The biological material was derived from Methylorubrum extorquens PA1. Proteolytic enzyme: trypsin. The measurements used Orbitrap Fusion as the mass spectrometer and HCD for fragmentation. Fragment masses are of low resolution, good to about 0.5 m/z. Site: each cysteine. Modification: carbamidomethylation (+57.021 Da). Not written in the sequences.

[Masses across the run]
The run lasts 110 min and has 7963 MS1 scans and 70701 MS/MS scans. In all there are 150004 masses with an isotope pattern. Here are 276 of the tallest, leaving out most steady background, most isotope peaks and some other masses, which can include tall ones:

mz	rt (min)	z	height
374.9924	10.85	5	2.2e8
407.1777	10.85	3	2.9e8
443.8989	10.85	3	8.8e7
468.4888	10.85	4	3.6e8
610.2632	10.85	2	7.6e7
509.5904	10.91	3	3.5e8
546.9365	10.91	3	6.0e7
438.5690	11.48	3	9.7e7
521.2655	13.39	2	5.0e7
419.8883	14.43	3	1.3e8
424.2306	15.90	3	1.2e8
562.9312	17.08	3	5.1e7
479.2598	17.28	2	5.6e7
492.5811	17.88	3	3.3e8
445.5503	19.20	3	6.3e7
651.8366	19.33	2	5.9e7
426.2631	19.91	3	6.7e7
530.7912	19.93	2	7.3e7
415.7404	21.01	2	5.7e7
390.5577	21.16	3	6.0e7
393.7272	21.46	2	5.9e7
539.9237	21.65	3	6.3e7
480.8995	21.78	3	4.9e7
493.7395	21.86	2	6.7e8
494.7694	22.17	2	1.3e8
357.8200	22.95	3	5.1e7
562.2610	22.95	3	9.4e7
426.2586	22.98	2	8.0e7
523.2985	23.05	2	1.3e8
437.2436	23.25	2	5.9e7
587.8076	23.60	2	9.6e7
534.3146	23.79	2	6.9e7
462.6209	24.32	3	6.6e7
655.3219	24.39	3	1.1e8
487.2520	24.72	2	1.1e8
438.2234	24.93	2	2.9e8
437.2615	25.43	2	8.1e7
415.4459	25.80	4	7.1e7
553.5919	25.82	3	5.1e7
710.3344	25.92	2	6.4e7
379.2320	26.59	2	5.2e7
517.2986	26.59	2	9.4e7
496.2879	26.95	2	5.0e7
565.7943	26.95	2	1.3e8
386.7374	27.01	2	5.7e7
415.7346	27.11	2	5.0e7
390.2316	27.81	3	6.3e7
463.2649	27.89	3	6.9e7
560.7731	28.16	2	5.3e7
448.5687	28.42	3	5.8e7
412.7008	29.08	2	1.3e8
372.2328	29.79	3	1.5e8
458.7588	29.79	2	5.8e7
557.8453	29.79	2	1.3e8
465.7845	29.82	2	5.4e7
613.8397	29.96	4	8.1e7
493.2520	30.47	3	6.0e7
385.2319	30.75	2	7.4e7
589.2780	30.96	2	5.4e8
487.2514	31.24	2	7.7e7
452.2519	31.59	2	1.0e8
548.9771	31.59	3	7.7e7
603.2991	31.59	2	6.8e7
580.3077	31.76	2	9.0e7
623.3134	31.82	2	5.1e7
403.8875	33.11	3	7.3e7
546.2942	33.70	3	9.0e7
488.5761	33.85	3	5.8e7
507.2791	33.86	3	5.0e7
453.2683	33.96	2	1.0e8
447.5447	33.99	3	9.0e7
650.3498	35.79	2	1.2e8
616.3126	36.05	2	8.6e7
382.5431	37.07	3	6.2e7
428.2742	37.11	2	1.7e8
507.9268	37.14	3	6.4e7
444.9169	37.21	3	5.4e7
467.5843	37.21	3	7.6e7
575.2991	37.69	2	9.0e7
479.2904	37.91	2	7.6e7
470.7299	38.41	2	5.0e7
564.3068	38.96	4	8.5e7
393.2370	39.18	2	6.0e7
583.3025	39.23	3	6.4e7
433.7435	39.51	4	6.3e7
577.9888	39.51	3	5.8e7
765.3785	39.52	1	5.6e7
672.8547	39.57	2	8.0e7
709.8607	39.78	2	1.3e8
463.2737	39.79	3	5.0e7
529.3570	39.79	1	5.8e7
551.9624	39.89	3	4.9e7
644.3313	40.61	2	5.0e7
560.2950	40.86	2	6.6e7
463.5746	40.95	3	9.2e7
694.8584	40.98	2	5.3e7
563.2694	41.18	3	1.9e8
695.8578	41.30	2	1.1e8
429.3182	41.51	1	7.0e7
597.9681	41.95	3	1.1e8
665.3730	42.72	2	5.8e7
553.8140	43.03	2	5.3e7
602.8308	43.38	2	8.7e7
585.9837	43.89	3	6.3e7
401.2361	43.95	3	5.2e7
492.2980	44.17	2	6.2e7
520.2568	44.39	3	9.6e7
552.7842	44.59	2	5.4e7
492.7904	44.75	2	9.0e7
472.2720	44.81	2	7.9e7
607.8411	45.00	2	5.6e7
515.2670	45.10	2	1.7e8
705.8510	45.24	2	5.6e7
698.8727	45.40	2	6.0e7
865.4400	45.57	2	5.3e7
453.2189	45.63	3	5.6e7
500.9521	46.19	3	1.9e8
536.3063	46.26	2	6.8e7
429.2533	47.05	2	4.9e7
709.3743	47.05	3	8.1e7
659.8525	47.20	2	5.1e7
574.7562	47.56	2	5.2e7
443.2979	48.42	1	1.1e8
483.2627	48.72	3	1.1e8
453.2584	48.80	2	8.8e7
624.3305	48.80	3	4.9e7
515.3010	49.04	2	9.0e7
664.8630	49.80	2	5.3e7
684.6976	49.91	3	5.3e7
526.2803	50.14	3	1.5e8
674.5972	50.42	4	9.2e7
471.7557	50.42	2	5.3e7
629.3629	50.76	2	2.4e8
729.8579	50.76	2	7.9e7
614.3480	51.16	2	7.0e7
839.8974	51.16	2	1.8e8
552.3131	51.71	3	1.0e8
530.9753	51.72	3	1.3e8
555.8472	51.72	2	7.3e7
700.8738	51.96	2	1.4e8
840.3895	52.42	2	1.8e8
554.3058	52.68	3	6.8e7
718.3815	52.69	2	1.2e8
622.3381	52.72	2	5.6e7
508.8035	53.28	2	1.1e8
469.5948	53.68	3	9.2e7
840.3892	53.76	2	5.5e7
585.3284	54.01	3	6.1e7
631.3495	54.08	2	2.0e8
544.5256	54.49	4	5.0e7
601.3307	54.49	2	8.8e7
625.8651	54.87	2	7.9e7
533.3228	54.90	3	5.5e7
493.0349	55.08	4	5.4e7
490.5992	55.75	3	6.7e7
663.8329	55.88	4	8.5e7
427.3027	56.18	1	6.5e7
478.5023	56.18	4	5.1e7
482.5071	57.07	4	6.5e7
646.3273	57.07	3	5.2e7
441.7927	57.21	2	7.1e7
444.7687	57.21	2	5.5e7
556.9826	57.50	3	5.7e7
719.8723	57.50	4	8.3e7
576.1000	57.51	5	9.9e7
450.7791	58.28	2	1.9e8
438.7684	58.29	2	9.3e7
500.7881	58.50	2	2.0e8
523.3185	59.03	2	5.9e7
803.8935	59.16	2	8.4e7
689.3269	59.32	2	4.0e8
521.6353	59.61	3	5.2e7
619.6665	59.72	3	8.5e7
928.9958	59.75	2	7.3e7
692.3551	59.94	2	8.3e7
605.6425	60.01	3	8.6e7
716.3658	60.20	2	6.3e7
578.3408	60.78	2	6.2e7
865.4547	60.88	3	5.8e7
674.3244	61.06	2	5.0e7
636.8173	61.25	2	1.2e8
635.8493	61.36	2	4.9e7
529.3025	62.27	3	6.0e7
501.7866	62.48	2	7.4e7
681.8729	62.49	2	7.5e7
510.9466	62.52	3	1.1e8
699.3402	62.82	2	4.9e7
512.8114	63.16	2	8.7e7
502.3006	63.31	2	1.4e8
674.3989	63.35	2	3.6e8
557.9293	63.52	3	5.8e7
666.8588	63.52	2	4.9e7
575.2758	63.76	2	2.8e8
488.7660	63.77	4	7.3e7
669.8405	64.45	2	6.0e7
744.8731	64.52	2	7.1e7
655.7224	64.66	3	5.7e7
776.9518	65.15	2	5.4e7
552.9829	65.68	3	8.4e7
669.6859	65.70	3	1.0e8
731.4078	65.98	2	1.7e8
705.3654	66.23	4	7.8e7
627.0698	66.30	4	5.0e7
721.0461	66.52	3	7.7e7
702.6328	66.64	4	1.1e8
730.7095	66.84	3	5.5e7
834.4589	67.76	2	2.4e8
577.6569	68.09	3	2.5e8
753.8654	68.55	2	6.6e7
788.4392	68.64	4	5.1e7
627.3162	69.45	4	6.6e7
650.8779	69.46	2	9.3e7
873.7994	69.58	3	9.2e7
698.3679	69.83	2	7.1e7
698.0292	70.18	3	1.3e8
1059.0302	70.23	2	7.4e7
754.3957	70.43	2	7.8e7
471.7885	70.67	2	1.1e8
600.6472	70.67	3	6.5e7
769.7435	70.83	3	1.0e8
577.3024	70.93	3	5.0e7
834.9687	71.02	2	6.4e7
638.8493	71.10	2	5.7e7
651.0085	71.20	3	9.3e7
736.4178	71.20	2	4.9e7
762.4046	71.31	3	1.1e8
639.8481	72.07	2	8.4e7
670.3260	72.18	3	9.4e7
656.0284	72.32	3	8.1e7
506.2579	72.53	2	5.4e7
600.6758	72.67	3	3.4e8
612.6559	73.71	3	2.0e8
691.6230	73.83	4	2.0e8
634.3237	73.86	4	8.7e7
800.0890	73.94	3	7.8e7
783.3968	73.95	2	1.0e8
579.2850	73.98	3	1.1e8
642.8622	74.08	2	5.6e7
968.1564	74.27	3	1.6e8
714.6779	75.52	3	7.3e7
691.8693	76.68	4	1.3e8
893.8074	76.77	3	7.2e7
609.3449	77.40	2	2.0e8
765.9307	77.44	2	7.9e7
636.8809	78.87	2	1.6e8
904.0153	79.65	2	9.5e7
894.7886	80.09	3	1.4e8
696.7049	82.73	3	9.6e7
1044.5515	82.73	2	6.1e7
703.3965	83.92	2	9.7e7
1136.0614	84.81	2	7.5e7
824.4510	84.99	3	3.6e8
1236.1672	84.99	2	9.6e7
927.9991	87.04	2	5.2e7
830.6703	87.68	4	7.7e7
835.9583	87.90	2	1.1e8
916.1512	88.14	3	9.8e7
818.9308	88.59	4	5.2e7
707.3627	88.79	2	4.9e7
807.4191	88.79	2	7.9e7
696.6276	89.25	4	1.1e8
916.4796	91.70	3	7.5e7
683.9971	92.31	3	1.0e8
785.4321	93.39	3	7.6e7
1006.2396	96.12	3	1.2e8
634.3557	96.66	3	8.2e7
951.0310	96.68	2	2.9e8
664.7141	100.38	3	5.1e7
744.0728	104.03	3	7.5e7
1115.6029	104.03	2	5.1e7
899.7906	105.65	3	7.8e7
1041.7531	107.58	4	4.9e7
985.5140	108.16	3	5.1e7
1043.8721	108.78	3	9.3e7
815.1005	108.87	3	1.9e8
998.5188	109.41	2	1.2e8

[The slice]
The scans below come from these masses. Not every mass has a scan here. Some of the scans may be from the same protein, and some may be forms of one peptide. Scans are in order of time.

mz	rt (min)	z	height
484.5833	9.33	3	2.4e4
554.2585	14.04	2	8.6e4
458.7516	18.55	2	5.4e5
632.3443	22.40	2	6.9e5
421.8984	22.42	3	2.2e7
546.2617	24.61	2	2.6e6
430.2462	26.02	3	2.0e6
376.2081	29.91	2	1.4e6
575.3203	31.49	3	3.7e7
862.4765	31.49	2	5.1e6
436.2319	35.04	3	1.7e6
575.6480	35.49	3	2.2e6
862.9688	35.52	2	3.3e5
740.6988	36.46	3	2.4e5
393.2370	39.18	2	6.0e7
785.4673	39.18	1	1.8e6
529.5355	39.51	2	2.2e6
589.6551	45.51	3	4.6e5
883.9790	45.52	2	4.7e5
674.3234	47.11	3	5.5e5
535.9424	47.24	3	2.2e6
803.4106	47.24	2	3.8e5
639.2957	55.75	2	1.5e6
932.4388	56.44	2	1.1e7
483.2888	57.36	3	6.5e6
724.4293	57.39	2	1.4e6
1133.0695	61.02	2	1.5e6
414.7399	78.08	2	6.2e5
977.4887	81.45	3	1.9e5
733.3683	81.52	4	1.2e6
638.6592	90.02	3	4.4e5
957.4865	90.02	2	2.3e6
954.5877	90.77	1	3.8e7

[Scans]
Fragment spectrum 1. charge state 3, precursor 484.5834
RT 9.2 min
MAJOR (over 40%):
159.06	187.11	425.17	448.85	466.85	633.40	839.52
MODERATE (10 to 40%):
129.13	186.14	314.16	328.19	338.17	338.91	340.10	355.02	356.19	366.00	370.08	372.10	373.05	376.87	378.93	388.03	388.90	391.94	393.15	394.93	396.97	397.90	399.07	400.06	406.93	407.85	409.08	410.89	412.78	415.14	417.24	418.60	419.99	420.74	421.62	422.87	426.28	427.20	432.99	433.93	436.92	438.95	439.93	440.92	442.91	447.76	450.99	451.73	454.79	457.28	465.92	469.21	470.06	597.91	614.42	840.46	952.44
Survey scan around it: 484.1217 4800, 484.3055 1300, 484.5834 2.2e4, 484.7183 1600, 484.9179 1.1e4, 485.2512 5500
Annotation:
y8	839.52
a2	159.06
b2	187.11
y13^2	633.40
y12^2	597.91
b9^2	419.99
y8 isotope	840.46
y13^3	422.87
y12^3 or y3	399.07
y6	614.42
y9	952.44
b5 or y7^2	372.10
Best hit: DAAGGKLPQGSAHSR
Confidence in the match: near certain, 99%

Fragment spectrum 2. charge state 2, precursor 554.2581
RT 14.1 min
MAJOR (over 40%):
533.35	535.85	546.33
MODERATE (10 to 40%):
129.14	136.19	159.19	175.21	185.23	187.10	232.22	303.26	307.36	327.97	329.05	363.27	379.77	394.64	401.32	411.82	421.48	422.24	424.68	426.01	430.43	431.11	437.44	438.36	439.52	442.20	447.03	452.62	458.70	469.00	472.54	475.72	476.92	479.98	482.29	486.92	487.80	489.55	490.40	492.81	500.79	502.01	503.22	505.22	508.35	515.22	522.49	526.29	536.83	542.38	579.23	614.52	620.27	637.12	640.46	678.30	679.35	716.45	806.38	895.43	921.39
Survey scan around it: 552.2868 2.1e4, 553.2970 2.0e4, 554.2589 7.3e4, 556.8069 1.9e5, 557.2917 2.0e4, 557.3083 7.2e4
Annotation:
y5	579.23
y6	678.30
b2	187.10
y8	921.39
y1	175.21
y3	303.26
a2	159.19
y2	232.22
y7	806.38
Best hit: VSDQVM(+15.99)EAGR
Confidence in the match: near certain, 99%

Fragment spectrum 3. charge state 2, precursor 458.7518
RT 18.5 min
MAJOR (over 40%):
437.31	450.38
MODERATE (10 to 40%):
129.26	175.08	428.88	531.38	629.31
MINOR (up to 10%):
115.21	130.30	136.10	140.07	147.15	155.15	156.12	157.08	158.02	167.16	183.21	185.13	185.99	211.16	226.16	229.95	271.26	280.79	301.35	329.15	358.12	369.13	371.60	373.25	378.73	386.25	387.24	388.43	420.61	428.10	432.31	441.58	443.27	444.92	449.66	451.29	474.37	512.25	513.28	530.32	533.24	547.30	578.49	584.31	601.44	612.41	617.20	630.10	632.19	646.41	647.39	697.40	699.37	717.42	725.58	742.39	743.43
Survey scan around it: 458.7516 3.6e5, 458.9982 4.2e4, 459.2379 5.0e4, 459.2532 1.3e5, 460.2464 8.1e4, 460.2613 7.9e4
Annotation:
y1	175.08
y5	531.38
b6	629.31
y6	646.41
b3	386.25
y7	717.42
b5	530.32
b3-NH3	369.13
a3	358.12
b7	742.39
y4	474.37
y6 isotope	647.39
b7 isotope	743.43
b5-H2O	512.25
b4	443.27
y7-H2O	699.37
Best hit: (+43.01)-RADGSVIR
Confidence in the match: likely, 70%

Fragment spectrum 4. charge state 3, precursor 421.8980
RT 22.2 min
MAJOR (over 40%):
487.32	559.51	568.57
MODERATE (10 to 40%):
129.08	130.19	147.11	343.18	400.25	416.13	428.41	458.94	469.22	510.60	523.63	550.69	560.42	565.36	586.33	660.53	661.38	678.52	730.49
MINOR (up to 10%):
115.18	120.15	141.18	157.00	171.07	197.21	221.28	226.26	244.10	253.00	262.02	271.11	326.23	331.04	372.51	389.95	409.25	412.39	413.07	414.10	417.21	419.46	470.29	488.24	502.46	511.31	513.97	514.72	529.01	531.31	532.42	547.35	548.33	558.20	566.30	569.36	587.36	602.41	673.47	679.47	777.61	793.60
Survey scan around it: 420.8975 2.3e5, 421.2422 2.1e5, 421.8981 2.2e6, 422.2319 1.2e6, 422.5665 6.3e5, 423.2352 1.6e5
Annotation:
b10^2	559.51
b5	487.32
b8^2	428.41
parent-H2O^3	416.13
b3	343.18
a1 or y1-H2O	129.08
y1	147.11
b5-H2O	469.22
b6	586.33
y5-NH3	661.38
b4	400.25
y5	678.52
y4	565.36
b6 isotope	587.36
y4-H2O	547.35
b5^2 or y2-H2O	244.10
b5 isotope	488.24
b3-NH3	326.23
y5 isotope	679.47
y3	409.25
y6	777.61
imm(F)	120.15
Best hit: RADGSVIRFDK
Confidence in the match: near certain, 99%

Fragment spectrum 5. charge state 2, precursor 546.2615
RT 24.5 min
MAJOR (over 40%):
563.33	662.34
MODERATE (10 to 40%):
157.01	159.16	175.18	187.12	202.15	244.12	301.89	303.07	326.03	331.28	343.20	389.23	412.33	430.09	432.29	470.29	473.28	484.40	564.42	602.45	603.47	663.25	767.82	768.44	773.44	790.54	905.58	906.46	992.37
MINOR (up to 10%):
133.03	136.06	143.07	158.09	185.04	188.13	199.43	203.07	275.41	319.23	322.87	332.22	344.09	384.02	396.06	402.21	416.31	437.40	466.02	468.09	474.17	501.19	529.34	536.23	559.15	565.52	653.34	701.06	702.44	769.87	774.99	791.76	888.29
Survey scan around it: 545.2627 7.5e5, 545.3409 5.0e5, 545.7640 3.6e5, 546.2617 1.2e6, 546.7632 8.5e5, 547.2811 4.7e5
Compared with scan 2, this peptide measures about 15.99 Da lighter. Recurring here: that scan's b2, y1 and y3. Shifted by that mass: scan 2's y5 to 563.33, y6 to 662.34, y7 to 790.54, y8 to 905.58.
Annotation:
y5	563.33
y6	662.34
a2	159.16
y8	905.58
y4	432.29
b2	187.12
b4	430.09
y3	303.07
y7-NH3	773.44
y9	992.37
y7	790.54
y5 isotope	564.42
y1	175.18
y6 isotope	663.25
y8 isotope	906.46
b4-H2O	412.33
b5	529.34
y7^2	396.06
y8-NH3	888.29
a4	402.21
Best hit: VSDQVMEAGR
Confidence in the match: near certain, 99%

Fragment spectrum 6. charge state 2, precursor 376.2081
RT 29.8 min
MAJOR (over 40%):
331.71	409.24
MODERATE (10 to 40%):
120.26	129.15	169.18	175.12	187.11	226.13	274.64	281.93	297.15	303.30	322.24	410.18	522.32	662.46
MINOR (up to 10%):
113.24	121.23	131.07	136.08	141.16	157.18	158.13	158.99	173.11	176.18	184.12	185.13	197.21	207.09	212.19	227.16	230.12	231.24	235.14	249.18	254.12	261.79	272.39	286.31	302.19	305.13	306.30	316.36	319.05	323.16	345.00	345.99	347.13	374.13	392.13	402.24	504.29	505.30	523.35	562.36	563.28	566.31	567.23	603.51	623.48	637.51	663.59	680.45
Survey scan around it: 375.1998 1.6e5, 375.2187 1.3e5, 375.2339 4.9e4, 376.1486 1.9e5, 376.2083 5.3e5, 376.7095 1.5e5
Annotation:
y3	409.24
y6-H2O^2	331.71
y4	522.32
y1	175.12
y2	322.24
b2	129.15
y3 isotope	410.18
y6-H2O	662.46
y4 isotope	523.35
y1-H2O	157.18
y6	680.45
b3	230.12
b3-H2O	212.19
y5	623.48
y4-NH3	505.30
y6-H2O isotope	663.59
y4-H2O	504.29
a5	402.24
Best hit: AGTLSFR
Confidence in the match: near certain, 99%

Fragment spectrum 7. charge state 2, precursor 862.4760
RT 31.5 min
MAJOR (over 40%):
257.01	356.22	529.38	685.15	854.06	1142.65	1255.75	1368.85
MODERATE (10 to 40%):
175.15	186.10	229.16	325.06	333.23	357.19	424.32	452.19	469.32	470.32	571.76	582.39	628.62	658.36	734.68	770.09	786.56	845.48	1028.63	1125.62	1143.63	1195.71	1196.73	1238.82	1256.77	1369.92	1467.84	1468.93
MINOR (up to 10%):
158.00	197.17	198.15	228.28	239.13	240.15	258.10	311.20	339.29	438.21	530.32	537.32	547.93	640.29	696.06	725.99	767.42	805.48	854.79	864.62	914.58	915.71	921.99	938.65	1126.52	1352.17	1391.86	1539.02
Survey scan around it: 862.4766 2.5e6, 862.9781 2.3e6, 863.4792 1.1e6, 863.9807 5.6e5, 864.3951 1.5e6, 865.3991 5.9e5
Annotation:
y10	1142.65
y11	1255.75
y5	529.38
b4	356.22
y12	1368.85
b3	257.01
y12^2	685.15
y10-NH3	1125.62
b5	469.32
y14^2	770.09
b11	1195.71
y6	658.36
b2	186.10
y13^2	734.68
y3	333.23
y10 isotope	1143.63
y9	1028.63
y12 isotope	1369.92
y11^2	628.62
y11 isotope	1256.77
b5-NH3	452.19
y7	786.56
b11 isotope	1196.73
b4 isotope	357.19
y13	1467.84
y13 isotope	1468.93
y10^2	571.76
a3	229.16
b5 isotope	470.32
y1	175.15
b6	582.39
y5 isotope	530.32
y8	914.58
b9	938.65
y10-NH3 isotope	1126.52
y14	1539.02
y15^2	805.48
b4-NH3	339.29
y6-H2O	640.29
b3-H2O	239.13
b13	1391.86
Best hit: NAAVLINNQKEPVGTR
Confidence in the match: near certain, 99%

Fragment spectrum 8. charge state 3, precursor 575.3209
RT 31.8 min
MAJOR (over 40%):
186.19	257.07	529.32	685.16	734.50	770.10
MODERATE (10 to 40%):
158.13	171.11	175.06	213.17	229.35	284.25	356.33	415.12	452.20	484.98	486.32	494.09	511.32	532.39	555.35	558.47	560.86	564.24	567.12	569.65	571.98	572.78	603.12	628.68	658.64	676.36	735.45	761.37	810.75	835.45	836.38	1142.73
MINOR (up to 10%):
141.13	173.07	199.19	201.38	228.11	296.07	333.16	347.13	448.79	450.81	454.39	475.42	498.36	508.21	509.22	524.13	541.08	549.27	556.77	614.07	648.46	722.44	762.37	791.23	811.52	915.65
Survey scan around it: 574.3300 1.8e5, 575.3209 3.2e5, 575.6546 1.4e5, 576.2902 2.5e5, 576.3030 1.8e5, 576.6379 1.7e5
The same neutral mass as scan 7, in a different charge state and at about the same time. The peaks in common include that scan's y5, y6, y10, y10^2, y11^2, y12^2, y13^2 and y14^2.
Annotation:
y12^2	685.16
y14^2	770.10
y5	529.32
y13^2	734.50
b3	257.07
b2	186.19
y11^2	628.68
y10^2	571.98
a2 or y1-NH3	158.13
y1	175.06
y6	658.64
b4	356.33
parent-H2O^3	569.65
b5-NH3	452.20
y10	1142.73
y5-H2O	511.32
y3	333.16
y8-H2O^2	448.79
Best hit: NAAVLINNQKEPVGTR
Confidence in the match: near certain, 99%

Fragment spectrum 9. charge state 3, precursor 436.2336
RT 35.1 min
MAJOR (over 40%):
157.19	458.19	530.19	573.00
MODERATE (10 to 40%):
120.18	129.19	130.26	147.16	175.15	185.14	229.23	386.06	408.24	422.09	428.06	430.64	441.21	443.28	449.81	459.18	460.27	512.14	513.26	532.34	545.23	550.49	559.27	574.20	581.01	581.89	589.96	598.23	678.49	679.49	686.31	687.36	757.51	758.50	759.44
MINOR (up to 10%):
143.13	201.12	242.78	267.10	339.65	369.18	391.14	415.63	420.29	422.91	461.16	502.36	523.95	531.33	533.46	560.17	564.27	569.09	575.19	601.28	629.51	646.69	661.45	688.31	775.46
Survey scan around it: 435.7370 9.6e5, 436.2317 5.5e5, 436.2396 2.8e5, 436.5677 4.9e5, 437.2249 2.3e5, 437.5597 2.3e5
Compared with scan 4, the neutral mass is about 43.01 Da heavier. The peaks in common include scan 4's y1 and y5. Moved by the same mass, divided by the ion's charge: scan 4's b4 to 443.28, b5 to 530.19, b6 to 629.51, b8^2 to 449.81, b10^2 to 581.01.
Annotation:
b5	530.19
parent-H2O^3	430.64
b10^2	581.01
y1	147.16
b4	443.28
b8^2	449.81
y5	678.49
y1-H2O	129.19
imm(F)	120.18
b3-NH3	369.18
b6	629.51
b5 isotope	531.33
y5^2	339.65
y3-H2O	391.14
y5-NH3	661.45
Best hit: (+43.01)-RADGSVIRFDK
Confidence in the match: very likely, 85%

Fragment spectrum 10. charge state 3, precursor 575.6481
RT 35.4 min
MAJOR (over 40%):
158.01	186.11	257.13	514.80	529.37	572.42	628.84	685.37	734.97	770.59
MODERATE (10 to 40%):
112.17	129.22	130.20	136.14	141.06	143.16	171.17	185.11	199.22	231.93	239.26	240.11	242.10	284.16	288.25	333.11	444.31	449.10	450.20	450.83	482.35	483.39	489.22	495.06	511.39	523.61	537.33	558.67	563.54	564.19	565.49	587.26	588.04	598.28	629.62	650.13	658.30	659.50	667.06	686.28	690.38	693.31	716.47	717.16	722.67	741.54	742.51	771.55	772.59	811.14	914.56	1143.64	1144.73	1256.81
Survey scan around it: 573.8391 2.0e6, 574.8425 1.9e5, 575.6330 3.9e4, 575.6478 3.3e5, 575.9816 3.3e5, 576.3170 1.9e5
Against scan 8, the neutral mass is about 0.98 Da heavier. The peaks in common include that scan's y3, y5, y6, y10^2, y11^2, y12^2, y13^2 and y14^2.
Annotation:
y10^2	572.42
y12^2	685.37
b2	186.11
y13^2	734.97
y14^2	770.59
y11^2	628.84
a2	158.01
y9^2	514.80
y5	529.37
b3	257.13
b3^2	129.22
y10	1143.64
y8	914.56
y10 isotope	1144.73
b14-H2O^2	716.47
y3	333.11
y11	1256.81
y6	658.30
y5-H2O	511.39
Best hit: NAAVLIN(+0.98)NQKEPVGTR
Confidence in the match: likely, 75%
Other contenders: NAAVLINN(+0.98)QKEPVGTR (long shot, 20%)
Localization is not certain.

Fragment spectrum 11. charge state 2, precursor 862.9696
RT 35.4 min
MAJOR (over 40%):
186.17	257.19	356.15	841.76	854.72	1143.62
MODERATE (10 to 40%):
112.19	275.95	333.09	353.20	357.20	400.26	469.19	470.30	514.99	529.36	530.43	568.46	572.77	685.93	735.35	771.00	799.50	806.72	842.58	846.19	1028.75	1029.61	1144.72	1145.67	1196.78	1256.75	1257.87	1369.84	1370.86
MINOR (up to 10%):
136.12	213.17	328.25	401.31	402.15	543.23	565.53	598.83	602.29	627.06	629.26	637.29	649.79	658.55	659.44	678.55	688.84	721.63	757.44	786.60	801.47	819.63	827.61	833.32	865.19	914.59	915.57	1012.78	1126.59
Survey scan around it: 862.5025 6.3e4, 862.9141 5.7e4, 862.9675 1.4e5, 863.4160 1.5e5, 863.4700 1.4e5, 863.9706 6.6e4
Annotation:
y10	1143.62
b2	186.17
b3	257.19
b4	356.15
y10 isotope	1144.72
b5	469.19
y5	529.36
y11	1256.75
y12	1369.84
y9	1029.61
b4 isotope	357.20
b11	1196.78
y10-NH3	1126.59
b7-H2O	678.55
y7	786.60
y6	658.55
b6-NH3	565.53
b11^2	598.83
y8	914.59
a4	328.25
Best hit: NAAVLINN(+0.98)QKEPVGTR
Confidence in the match: toss-up, 45%
Other contenders: NAAVLINNQ(+0.98)KEPVGTR (long shot, 30%); NAAVLIN(+0.98)NQKEPVGTR (long shot, 25%)
Localization is not certain.

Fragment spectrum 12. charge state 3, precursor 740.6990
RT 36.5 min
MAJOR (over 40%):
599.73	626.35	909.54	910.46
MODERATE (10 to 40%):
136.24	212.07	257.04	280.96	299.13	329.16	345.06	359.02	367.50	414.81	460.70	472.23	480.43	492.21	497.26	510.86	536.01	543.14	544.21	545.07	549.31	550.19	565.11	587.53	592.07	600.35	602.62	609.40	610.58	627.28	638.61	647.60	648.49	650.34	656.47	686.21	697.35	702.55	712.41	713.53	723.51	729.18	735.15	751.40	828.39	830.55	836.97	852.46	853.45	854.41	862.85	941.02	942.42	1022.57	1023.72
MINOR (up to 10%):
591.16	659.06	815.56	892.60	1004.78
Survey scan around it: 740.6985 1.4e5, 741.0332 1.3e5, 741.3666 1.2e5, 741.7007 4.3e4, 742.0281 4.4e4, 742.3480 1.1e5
Annotation:
y9	909.54
b10^2	599.73
y9 isotope	910.46
y6	650.34
b11^2	656.47
y5	549.31
b9^2	536.01
b2	212.07
b8	942.42
y8	852.46
y7	751.40
imm(Y)	136.24
b4	497.26
y10	1022.57
y4	492.21
Best hit: NPERPGYQQQLGTTTGGPRY
Confidence in the match: near certain, 99%

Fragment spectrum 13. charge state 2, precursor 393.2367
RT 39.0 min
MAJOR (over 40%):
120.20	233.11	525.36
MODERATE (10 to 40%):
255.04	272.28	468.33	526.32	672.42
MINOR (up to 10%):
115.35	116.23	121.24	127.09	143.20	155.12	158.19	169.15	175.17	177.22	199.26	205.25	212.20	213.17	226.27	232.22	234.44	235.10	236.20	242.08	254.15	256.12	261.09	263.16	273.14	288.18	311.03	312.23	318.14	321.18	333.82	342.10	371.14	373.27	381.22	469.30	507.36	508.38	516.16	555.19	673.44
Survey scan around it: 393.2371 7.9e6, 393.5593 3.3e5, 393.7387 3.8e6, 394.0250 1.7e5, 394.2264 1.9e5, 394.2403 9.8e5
Annotation:
y5	525.36
imm(F)	120.20
a2	233.11
y6	672.42
y4	468.33
y5 isotope	526.32
y2	272.28
y6 isotope	673.44
y1	175.17
b2	261.09
y5^2	263.16
y1-NH3	158.19
y3	371.14
y5-NH3	508.38
y4 isotope	469.30
y2-H2O	254.15
b3	318.14
Best hit: IFGPVPR
Confidence in the match: near certain, 99%

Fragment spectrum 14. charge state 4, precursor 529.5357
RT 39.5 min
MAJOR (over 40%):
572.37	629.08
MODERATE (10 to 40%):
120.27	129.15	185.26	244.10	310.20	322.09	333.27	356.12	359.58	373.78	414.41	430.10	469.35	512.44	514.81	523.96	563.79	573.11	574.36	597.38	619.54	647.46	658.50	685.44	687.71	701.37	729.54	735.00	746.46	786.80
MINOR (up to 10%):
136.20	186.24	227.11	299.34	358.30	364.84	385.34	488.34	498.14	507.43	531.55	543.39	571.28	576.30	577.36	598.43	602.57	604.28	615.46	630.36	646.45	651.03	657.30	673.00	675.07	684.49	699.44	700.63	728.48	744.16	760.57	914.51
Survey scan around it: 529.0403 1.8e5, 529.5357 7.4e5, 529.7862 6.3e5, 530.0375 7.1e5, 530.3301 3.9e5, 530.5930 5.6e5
Against scan 8, the neutral mass is about 391.17 Da heavier. Shared peaks include that scan's y3, y6, y10^2, y11^2, y12^2 and y13^2.
Annotation:
y10^2	572.37
y11^2	629.08
y12^2	685.44
y9^2	514.81
b6	647.46
b7^2	373.78
y13^2	735.00
b7	746.46
y6	658.50
y4-H2O	414.41
y3	333.27
imm(F)	120.27
y5-NH3	512.44
b13^2 or b7-NH3	729.54
y8	914.51
b6-NH3	630.36
b4-NH3	488.34
b7-H2O	728.48
Best hit: FDKNAAVLIN(+0.98)NQKEPVGTR
Confidence in the match: likely, 80%
Other contenders: FDKNAAVLINN(+0.98)QKEPVGTR (long shot, 15%)
Localization is not certain.

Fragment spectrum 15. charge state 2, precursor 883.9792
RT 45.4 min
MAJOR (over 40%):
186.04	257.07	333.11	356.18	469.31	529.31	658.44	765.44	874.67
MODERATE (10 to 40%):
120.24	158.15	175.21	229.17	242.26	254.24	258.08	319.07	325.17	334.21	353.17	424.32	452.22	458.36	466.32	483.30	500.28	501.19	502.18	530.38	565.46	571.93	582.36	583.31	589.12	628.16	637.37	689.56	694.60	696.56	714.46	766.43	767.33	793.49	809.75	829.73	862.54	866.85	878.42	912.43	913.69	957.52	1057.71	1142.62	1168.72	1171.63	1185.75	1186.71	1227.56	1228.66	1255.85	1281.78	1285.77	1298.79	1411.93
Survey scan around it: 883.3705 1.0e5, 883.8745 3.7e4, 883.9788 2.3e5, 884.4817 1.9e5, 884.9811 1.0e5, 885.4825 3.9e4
Against scan 8, this peptide measures about 43.00 Da heavier. Recurring here: scan 8's b2, b3, b4, y1, y3, y5 and y6. Moved by the same mass: scan 8's y10 to 1185.75.
Annotation:
y5	529.31
b3	257.07
b4	356.18
b5	469.31
y6	658.44
y3	333.11
parent-H2O^2	874.67
b2	186.04
b5-NH3	452.22
y10-NH3	1168.72
y12	1411.93
y10	1185.75
y7	829.73
y11	1298.79
a2 or y1-NH3	158.15
y1	175.21
a3	229.17
y5 isotope	530.38
b6	582.36
y10 isotope	1186.71
b8-NH3	793.49
y8	957.52
y11-NH3	1281.78
b6-NH3	565.46
b7	696.56
Best hit: NAAVLINNQK(+43.01)EPVGTR
Confidence in the match: very likely, 90%

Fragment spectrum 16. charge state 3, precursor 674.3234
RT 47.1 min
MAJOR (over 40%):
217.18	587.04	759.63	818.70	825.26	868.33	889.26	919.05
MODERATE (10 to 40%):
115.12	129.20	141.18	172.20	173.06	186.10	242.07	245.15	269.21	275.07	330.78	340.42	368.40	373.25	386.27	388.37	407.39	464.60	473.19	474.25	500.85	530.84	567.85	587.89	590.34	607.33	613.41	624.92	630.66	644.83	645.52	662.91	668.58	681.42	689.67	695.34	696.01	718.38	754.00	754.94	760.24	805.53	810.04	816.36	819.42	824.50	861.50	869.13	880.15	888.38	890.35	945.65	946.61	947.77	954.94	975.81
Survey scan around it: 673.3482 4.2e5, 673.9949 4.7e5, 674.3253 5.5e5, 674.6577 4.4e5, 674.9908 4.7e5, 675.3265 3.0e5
Annotation:
y16^2	889.26
y15^2	825.26
a2	217.18
y14^2	759.63
y11^2 or y16-H2O^3	587.04
b2	245.15
y13^2	695.34
y9^2	473.19
b3	373.25
y10^2	530.84
parent-H2O^3	668.58
y12^2	644.83
y17^2 or y9	945.65
y7^2	388.37
b12^2	681.42
Best hit: MIQMQTN(+0.98)LDVADNSGARR
Confidence in the match: very likely, 90%

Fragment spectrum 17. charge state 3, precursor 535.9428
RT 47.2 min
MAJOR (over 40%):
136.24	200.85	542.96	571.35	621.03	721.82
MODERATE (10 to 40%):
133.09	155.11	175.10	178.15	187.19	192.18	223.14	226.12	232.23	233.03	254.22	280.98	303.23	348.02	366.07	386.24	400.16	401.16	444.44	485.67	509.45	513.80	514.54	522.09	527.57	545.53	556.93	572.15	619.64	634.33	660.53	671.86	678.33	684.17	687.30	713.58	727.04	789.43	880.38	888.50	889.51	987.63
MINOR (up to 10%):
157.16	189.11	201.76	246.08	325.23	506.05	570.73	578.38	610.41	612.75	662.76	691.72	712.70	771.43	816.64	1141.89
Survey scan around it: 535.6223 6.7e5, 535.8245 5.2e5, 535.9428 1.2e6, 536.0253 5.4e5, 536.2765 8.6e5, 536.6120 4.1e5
Annotation:
imm(Y)	136.24
y10^2	571.35
y9^2	542.96
y11^2	621.03
y13^2	721.82
y7	888.50
y6	789.43
y2	303.23
y1	175.10
y8	987.63
y5	660.53
b3	366.07
y12^2	678.33
a2	223.14
y7 isotope	889.51
y1-H2O	157.16
y6-H2O	771.43
Best hit: YSDVGPVVEDELKR
Confidence in the match: near certain, 99%

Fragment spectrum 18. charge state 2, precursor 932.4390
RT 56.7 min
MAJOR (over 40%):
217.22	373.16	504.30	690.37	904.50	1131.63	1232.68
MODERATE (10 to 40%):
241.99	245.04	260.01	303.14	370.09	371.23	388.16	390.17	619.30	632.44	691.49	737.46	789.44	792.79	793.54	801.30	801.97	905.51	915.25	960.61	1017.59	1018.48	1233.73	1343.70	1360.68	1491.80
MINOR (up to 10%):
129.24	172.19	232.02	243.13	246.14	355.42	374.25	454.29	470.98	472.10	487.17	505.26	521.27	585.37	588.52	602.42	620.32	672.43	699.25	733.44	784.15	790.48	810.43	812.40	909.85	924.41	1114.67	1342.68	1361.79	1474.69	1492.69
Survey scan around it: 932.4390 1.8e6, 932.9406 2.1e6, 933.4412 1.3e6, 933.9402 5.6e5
Against scan 16, the neutral mass is about 157.08 Da lighter. Shared peaks include scan 16's b2 and b3. Moved by the same mass, divided by the ion's charge: that scan's y16^2 to 810.43 (y15^2 here).
Annotation:
b3	373.16
y7	690.37
y9	904.50
y5 or b4	504.30
a2	217.22
y12	1232.68
y11	1131.63
y8	789.44
y6	619.30
y10	1017.59
b2	245.04
y14	1491.80
y13 or b12	1360.68
y12 isotope	1233.73
b12-NH3 or y13-NH3	1343.70
y9 isotope	905.51
y14-H2O^2	737.46
b8	960.61
y10 isotope	1018.48
y4	390.17
y7 isotope	691.49
y3	303.14
b5	632.44
b12-H2O or y13-H2O	1342.68
b3 isotope	374.25
y15^2	810.43
b6	733.44
y6 isotope	620.32
b4-NH3	487.17
y14 isotope	1492.69
y11-NH3	1114.67
y8 isotope	790.48
y6-NH3	602.42
Best hit: MIQMQTNLDVADNSGAR
Confidence in the match: near certain, 99%

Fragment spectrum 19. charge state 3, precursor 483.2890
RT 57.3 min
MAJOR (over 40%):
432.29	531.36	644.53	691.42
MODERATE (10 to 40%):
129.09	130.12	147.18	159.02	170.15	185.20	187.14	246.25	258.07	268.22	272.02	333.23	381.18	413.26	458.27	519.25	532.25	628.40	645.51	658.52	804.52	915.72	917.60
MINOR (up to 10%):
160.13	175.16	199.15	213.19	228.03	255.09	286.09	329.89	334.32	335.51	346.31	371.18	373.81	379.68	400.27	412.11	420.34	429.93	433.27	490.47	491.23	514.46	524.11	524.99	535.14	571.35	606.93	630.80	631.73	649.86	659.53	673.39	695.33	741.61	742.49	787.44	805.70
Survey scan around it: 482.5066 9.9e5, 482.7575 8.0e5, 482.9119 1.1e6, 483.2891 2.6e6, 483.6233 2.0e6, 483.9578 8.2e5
Annotation:
y5	531.36
b7	691.42
y4	432.29
y6	644.53
b8	804.52
y3	333.23
y5 isotope	532.25
y6 isotope	645.51
y1	147.18
y2	246.25
b5	519.25
b9	917.60
b7^2 or b3-NH3	346.31
y4 isotope	433.27
b8 isotope	805.70
b4	420.34
b7-H2O	673.39
Best hit: KYAGVGDIIVVSVK
Confidence in the match: near certain, 99%

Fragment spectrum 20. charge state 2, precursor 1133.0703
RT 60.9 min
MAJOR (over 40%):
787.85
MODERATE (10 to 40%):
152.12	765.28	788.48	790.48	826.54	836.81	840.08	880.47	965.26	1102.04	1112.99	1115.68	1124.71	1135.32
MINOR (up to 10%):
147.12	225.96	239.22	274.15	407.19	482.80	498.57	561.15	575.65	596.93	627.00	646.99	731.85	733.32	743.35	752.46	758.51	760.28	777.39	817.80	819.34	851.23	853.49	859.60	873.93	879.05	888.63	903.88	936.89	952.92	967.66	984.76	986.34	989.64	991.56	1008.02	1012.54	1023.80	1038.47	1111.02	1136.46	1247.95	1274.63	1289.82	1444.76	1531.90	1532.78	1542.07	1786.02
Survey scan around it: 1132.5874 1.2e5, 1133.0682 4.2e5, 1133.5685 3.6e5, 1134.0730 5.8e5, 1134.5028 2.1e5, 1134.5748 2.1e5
Annotation: none
Best hit: no peptide assigned

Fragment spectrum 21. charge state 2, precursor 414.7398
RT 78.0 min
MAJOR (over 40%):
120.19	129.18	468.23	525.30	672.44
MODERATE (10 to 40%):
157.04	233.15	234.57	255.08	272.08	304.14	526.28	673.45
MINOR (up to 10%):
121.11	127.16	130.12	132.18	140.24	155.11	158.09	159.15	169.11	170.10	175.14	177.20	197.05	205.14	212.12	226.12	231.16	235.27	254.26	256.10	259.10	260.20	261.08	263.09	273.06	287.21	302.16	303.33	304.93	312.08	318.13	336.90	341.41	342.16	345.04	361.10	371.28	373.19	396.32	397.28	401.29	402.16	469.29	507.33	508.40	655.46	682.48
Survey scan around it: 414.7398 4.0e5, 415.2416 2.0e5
Against scan 13, this peptide measures about 43.01 Da heavier. The peaks in common include scan 13's y1, y2, y3, y4, y5 and y6. Shifted by that mass: that scan's b2 to 304.14, b3 to 361.10.
Annotation:
a1	129.18
y5	525.30
y6	672.44
imm(F)	120.19
y4	468.23
b1	157.04
y2-NH3	255.08
y2	272.08
y6 isotope	673.45
y5 isotope	526.28
b2	304.14
y4^2	234.57
y4 isotope	469.29
y3	371.28
y1	175.14
b3	361.10
Best hit: (+43.01)-IFGPVPR
Confidence in the match: likely, 80%

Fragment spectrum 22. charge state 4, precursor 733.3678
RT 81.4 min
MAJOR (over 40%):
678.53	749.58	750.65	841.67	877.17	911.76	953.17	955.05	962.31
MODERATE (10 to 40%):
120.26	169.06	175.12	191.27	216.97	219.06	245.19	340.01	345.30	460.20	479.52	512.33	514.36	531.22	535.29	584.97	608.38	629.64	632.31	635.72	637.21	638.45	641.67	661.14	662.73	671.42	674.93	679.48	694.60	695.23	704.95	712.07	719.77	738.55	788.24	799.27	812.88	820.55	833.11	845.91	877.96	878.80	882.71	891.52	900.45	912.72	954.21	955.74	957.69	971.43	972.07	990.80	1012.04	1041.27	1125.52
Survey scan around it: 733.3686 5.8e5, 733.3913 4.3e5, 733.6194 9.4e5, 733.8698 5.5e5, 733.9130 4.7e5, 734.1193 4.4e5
Annotation:
y6	678.53
b18-H2O^2	962.31
b16^2	877.17
b15^2	841.67
y7	749.58
b17-H2O^2	911.76
y5	531.22
imm(F)	120.26
y8	820.55
y9	891.52
y3	345.30
y10	990.80
y6 isotope	679.48
y5-NH3	514.36
y6^2	340.01
b18^2	971.43
y1	175.12
b2	245.19
y4	460.20
Best hit: MIVTQITHHDLDGYGASTVAAAFADVAR
Confidence in the match: near certain, 99%

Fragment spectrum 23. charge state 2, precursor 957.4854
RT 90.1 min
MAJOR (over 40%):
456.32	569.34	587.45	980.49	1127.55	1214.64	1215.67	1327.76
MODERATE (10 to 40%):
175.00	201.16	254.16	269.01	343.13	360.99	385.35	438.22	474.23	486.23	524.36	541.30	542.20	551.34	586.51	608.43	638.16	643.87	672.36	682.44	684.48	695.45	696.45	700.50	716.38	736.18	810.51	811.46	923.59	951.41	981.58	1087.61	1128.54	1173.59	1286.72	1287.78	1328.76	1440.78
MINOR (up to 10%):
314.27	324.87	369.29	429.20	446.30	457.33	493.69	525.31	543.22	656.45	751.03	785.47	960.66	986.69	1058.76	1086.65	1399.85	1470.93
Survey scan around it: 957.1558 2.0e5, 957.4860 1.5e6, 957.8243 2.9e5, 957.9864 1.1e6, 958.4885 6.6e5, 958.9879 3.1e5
Annotation:
y11	1214.64
y9	980.49
y10	1127.55
b5-H2O	456.32
b6	587.45
b6-H2O	569.34
y11 isotope	1215.67
y12	1327.76
y6	695.45
y7	810.51
b7-H2O	682.44
y4	551.34
b7	700.50
y6 isotope	696.45
y10 isotope	1128.54
y5	608.43
y8	923.59
y9 isotope	981.58
y7 isotope	811.46
y12 isotope	1328.76
b2	201.16
b5	474.23
y13	1440.78
b11-H2O	1086.65
b5-H2O isotope	457.33
a5	446.30
Best hit: LSDGTLLSFGLDSGTFQR
Confidence in the match: near certain, 99%

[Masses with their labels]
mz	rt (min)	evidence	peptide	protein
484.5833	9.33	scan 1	DAAGGKLPQGSAHSR	Dimethylmenaquinone methyltransferase (A0A2N9AMF5)
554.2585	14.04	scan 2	VSDQVM(+15.99)EAGR	Dimethylmenaquinone methyltransferase (A0A2N9AMF5)
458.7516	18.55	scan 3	(+43.01)-RADGSVIR (uncertain)	rplN, if the peptide is right
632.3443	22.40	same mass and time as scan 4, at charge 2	RADGSVIRFDK	rplN
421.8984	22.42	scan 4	RADGSVIRFDK	rplN
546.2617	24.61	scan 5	VSDQVMEAGR	Dimethylmenaquinone methyltransferase (A0A2N9AMF5)
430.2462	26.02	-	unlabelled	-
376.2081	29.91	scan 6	AGTLSFR	Dimethylmenaquinone methyltransferase (A0A2N9AMF5)
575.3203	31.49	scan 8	NAAVLINNQKEPVGTR	rplN
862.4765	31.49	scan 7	NAAVLINNQKEPVGTR	rplN
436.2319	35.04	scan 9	(+43.01)-RADGSVIRFDK	rplN
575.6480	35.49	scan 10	NAAVLIN(+0.98)NQKEPVGTR (site uncertain)	rplN
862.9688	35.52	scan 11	NAAVLINN(+0.98)QKEPVGTR (site uncertain)	rplN
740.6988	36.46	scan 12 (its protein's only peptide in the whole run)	NPERPGYQQQLGTTTGGPRY	Uncharacterized protein (A0A1S1NZV5) (rests on one peptide)
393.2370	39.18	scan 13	IFGPVPR	rplN
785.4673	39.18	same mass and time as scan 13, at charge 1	IFGPVPR	rplN
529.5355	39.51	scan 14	FDKNAAVLIN(+0.98)NQKEPVGTR (site uncertain)	rplN
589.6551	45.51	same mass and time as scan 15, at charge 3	NAAVLINNQK(+43.01)EPVGTR	rplN
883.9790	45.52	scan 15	NAAVLINNQK(+43.01)EPVGTR	rplN
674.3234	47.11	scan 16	MIQMQTN(+0.98)LDVADNSGARR	rplN
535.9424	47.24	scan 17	YSDVGPVVEDELKR	Dimethylmenaquinone methyltransferase (A0A2N9AMF5)
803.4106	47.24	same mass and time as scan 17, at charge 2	YSDVGPVVEDELKR	Dimethylmenaquinone methyltransferase (A0A2N9AMF5)
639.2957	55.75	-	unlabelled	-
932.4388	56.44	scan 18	MIQMQTNLDVADNSGAR	rplN
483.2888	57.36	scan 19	KYAGVGDIIVVSVK	rplN
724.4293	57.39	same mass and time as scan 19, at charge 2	KYAGVGDIIVVSVK	rplN
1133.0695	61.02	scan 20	unlabelled	-
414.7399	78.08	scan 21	(+43.01)-IFGPVPR (uncertain)	rplN, if the peptide is right
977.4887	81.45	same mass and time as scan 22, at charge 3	MIVTQITHHDLDGYGASTVAAAFADVAR	Dimethylmenaquinone methyltransferase (A0A2N9AMF5)
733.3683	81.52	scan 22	MIVTQITHHDLDGYGASTVAAAFADVAR	Dimethylmenaquinone methyltransferase (A0A2N9AMF5)
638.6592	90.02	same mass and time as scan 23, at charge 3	LSDGTLLSFGLDSGTFQR	Dimethylmenaquinone methyltransferase (A0A2N9AMF5)
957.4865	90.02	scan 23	LSDGTLLSFGLDSGTFQR	Dimethylmenaquinone methyltransferase (A0A2N9AMF5)
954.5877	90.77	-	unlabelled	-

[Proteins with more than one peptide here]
- Scans 1, 2, 5, 6, 17, 22 and 23: 6 peptides of Dimethylmenaquinone methyltransferase (TK0001_1870, A0A2N9AMF5, Methylorubrum extorquens). These scans cover residues 5-32, 39-52, 285-312, 322-328 and 348-362 of its 393 residues.
- Scans 4, 7, 8, 9, 10, 11, 13, 14, 15, 16, 18 and 19: 7 peptides of Large ribosomal subunit protein uL14 (rplN, A9W4T0, Methylorubrum extorquens). These scans cover residues 1-18, 31-44 and 71-104 of its 122 residues. Scans 3 and 21 may belong here too.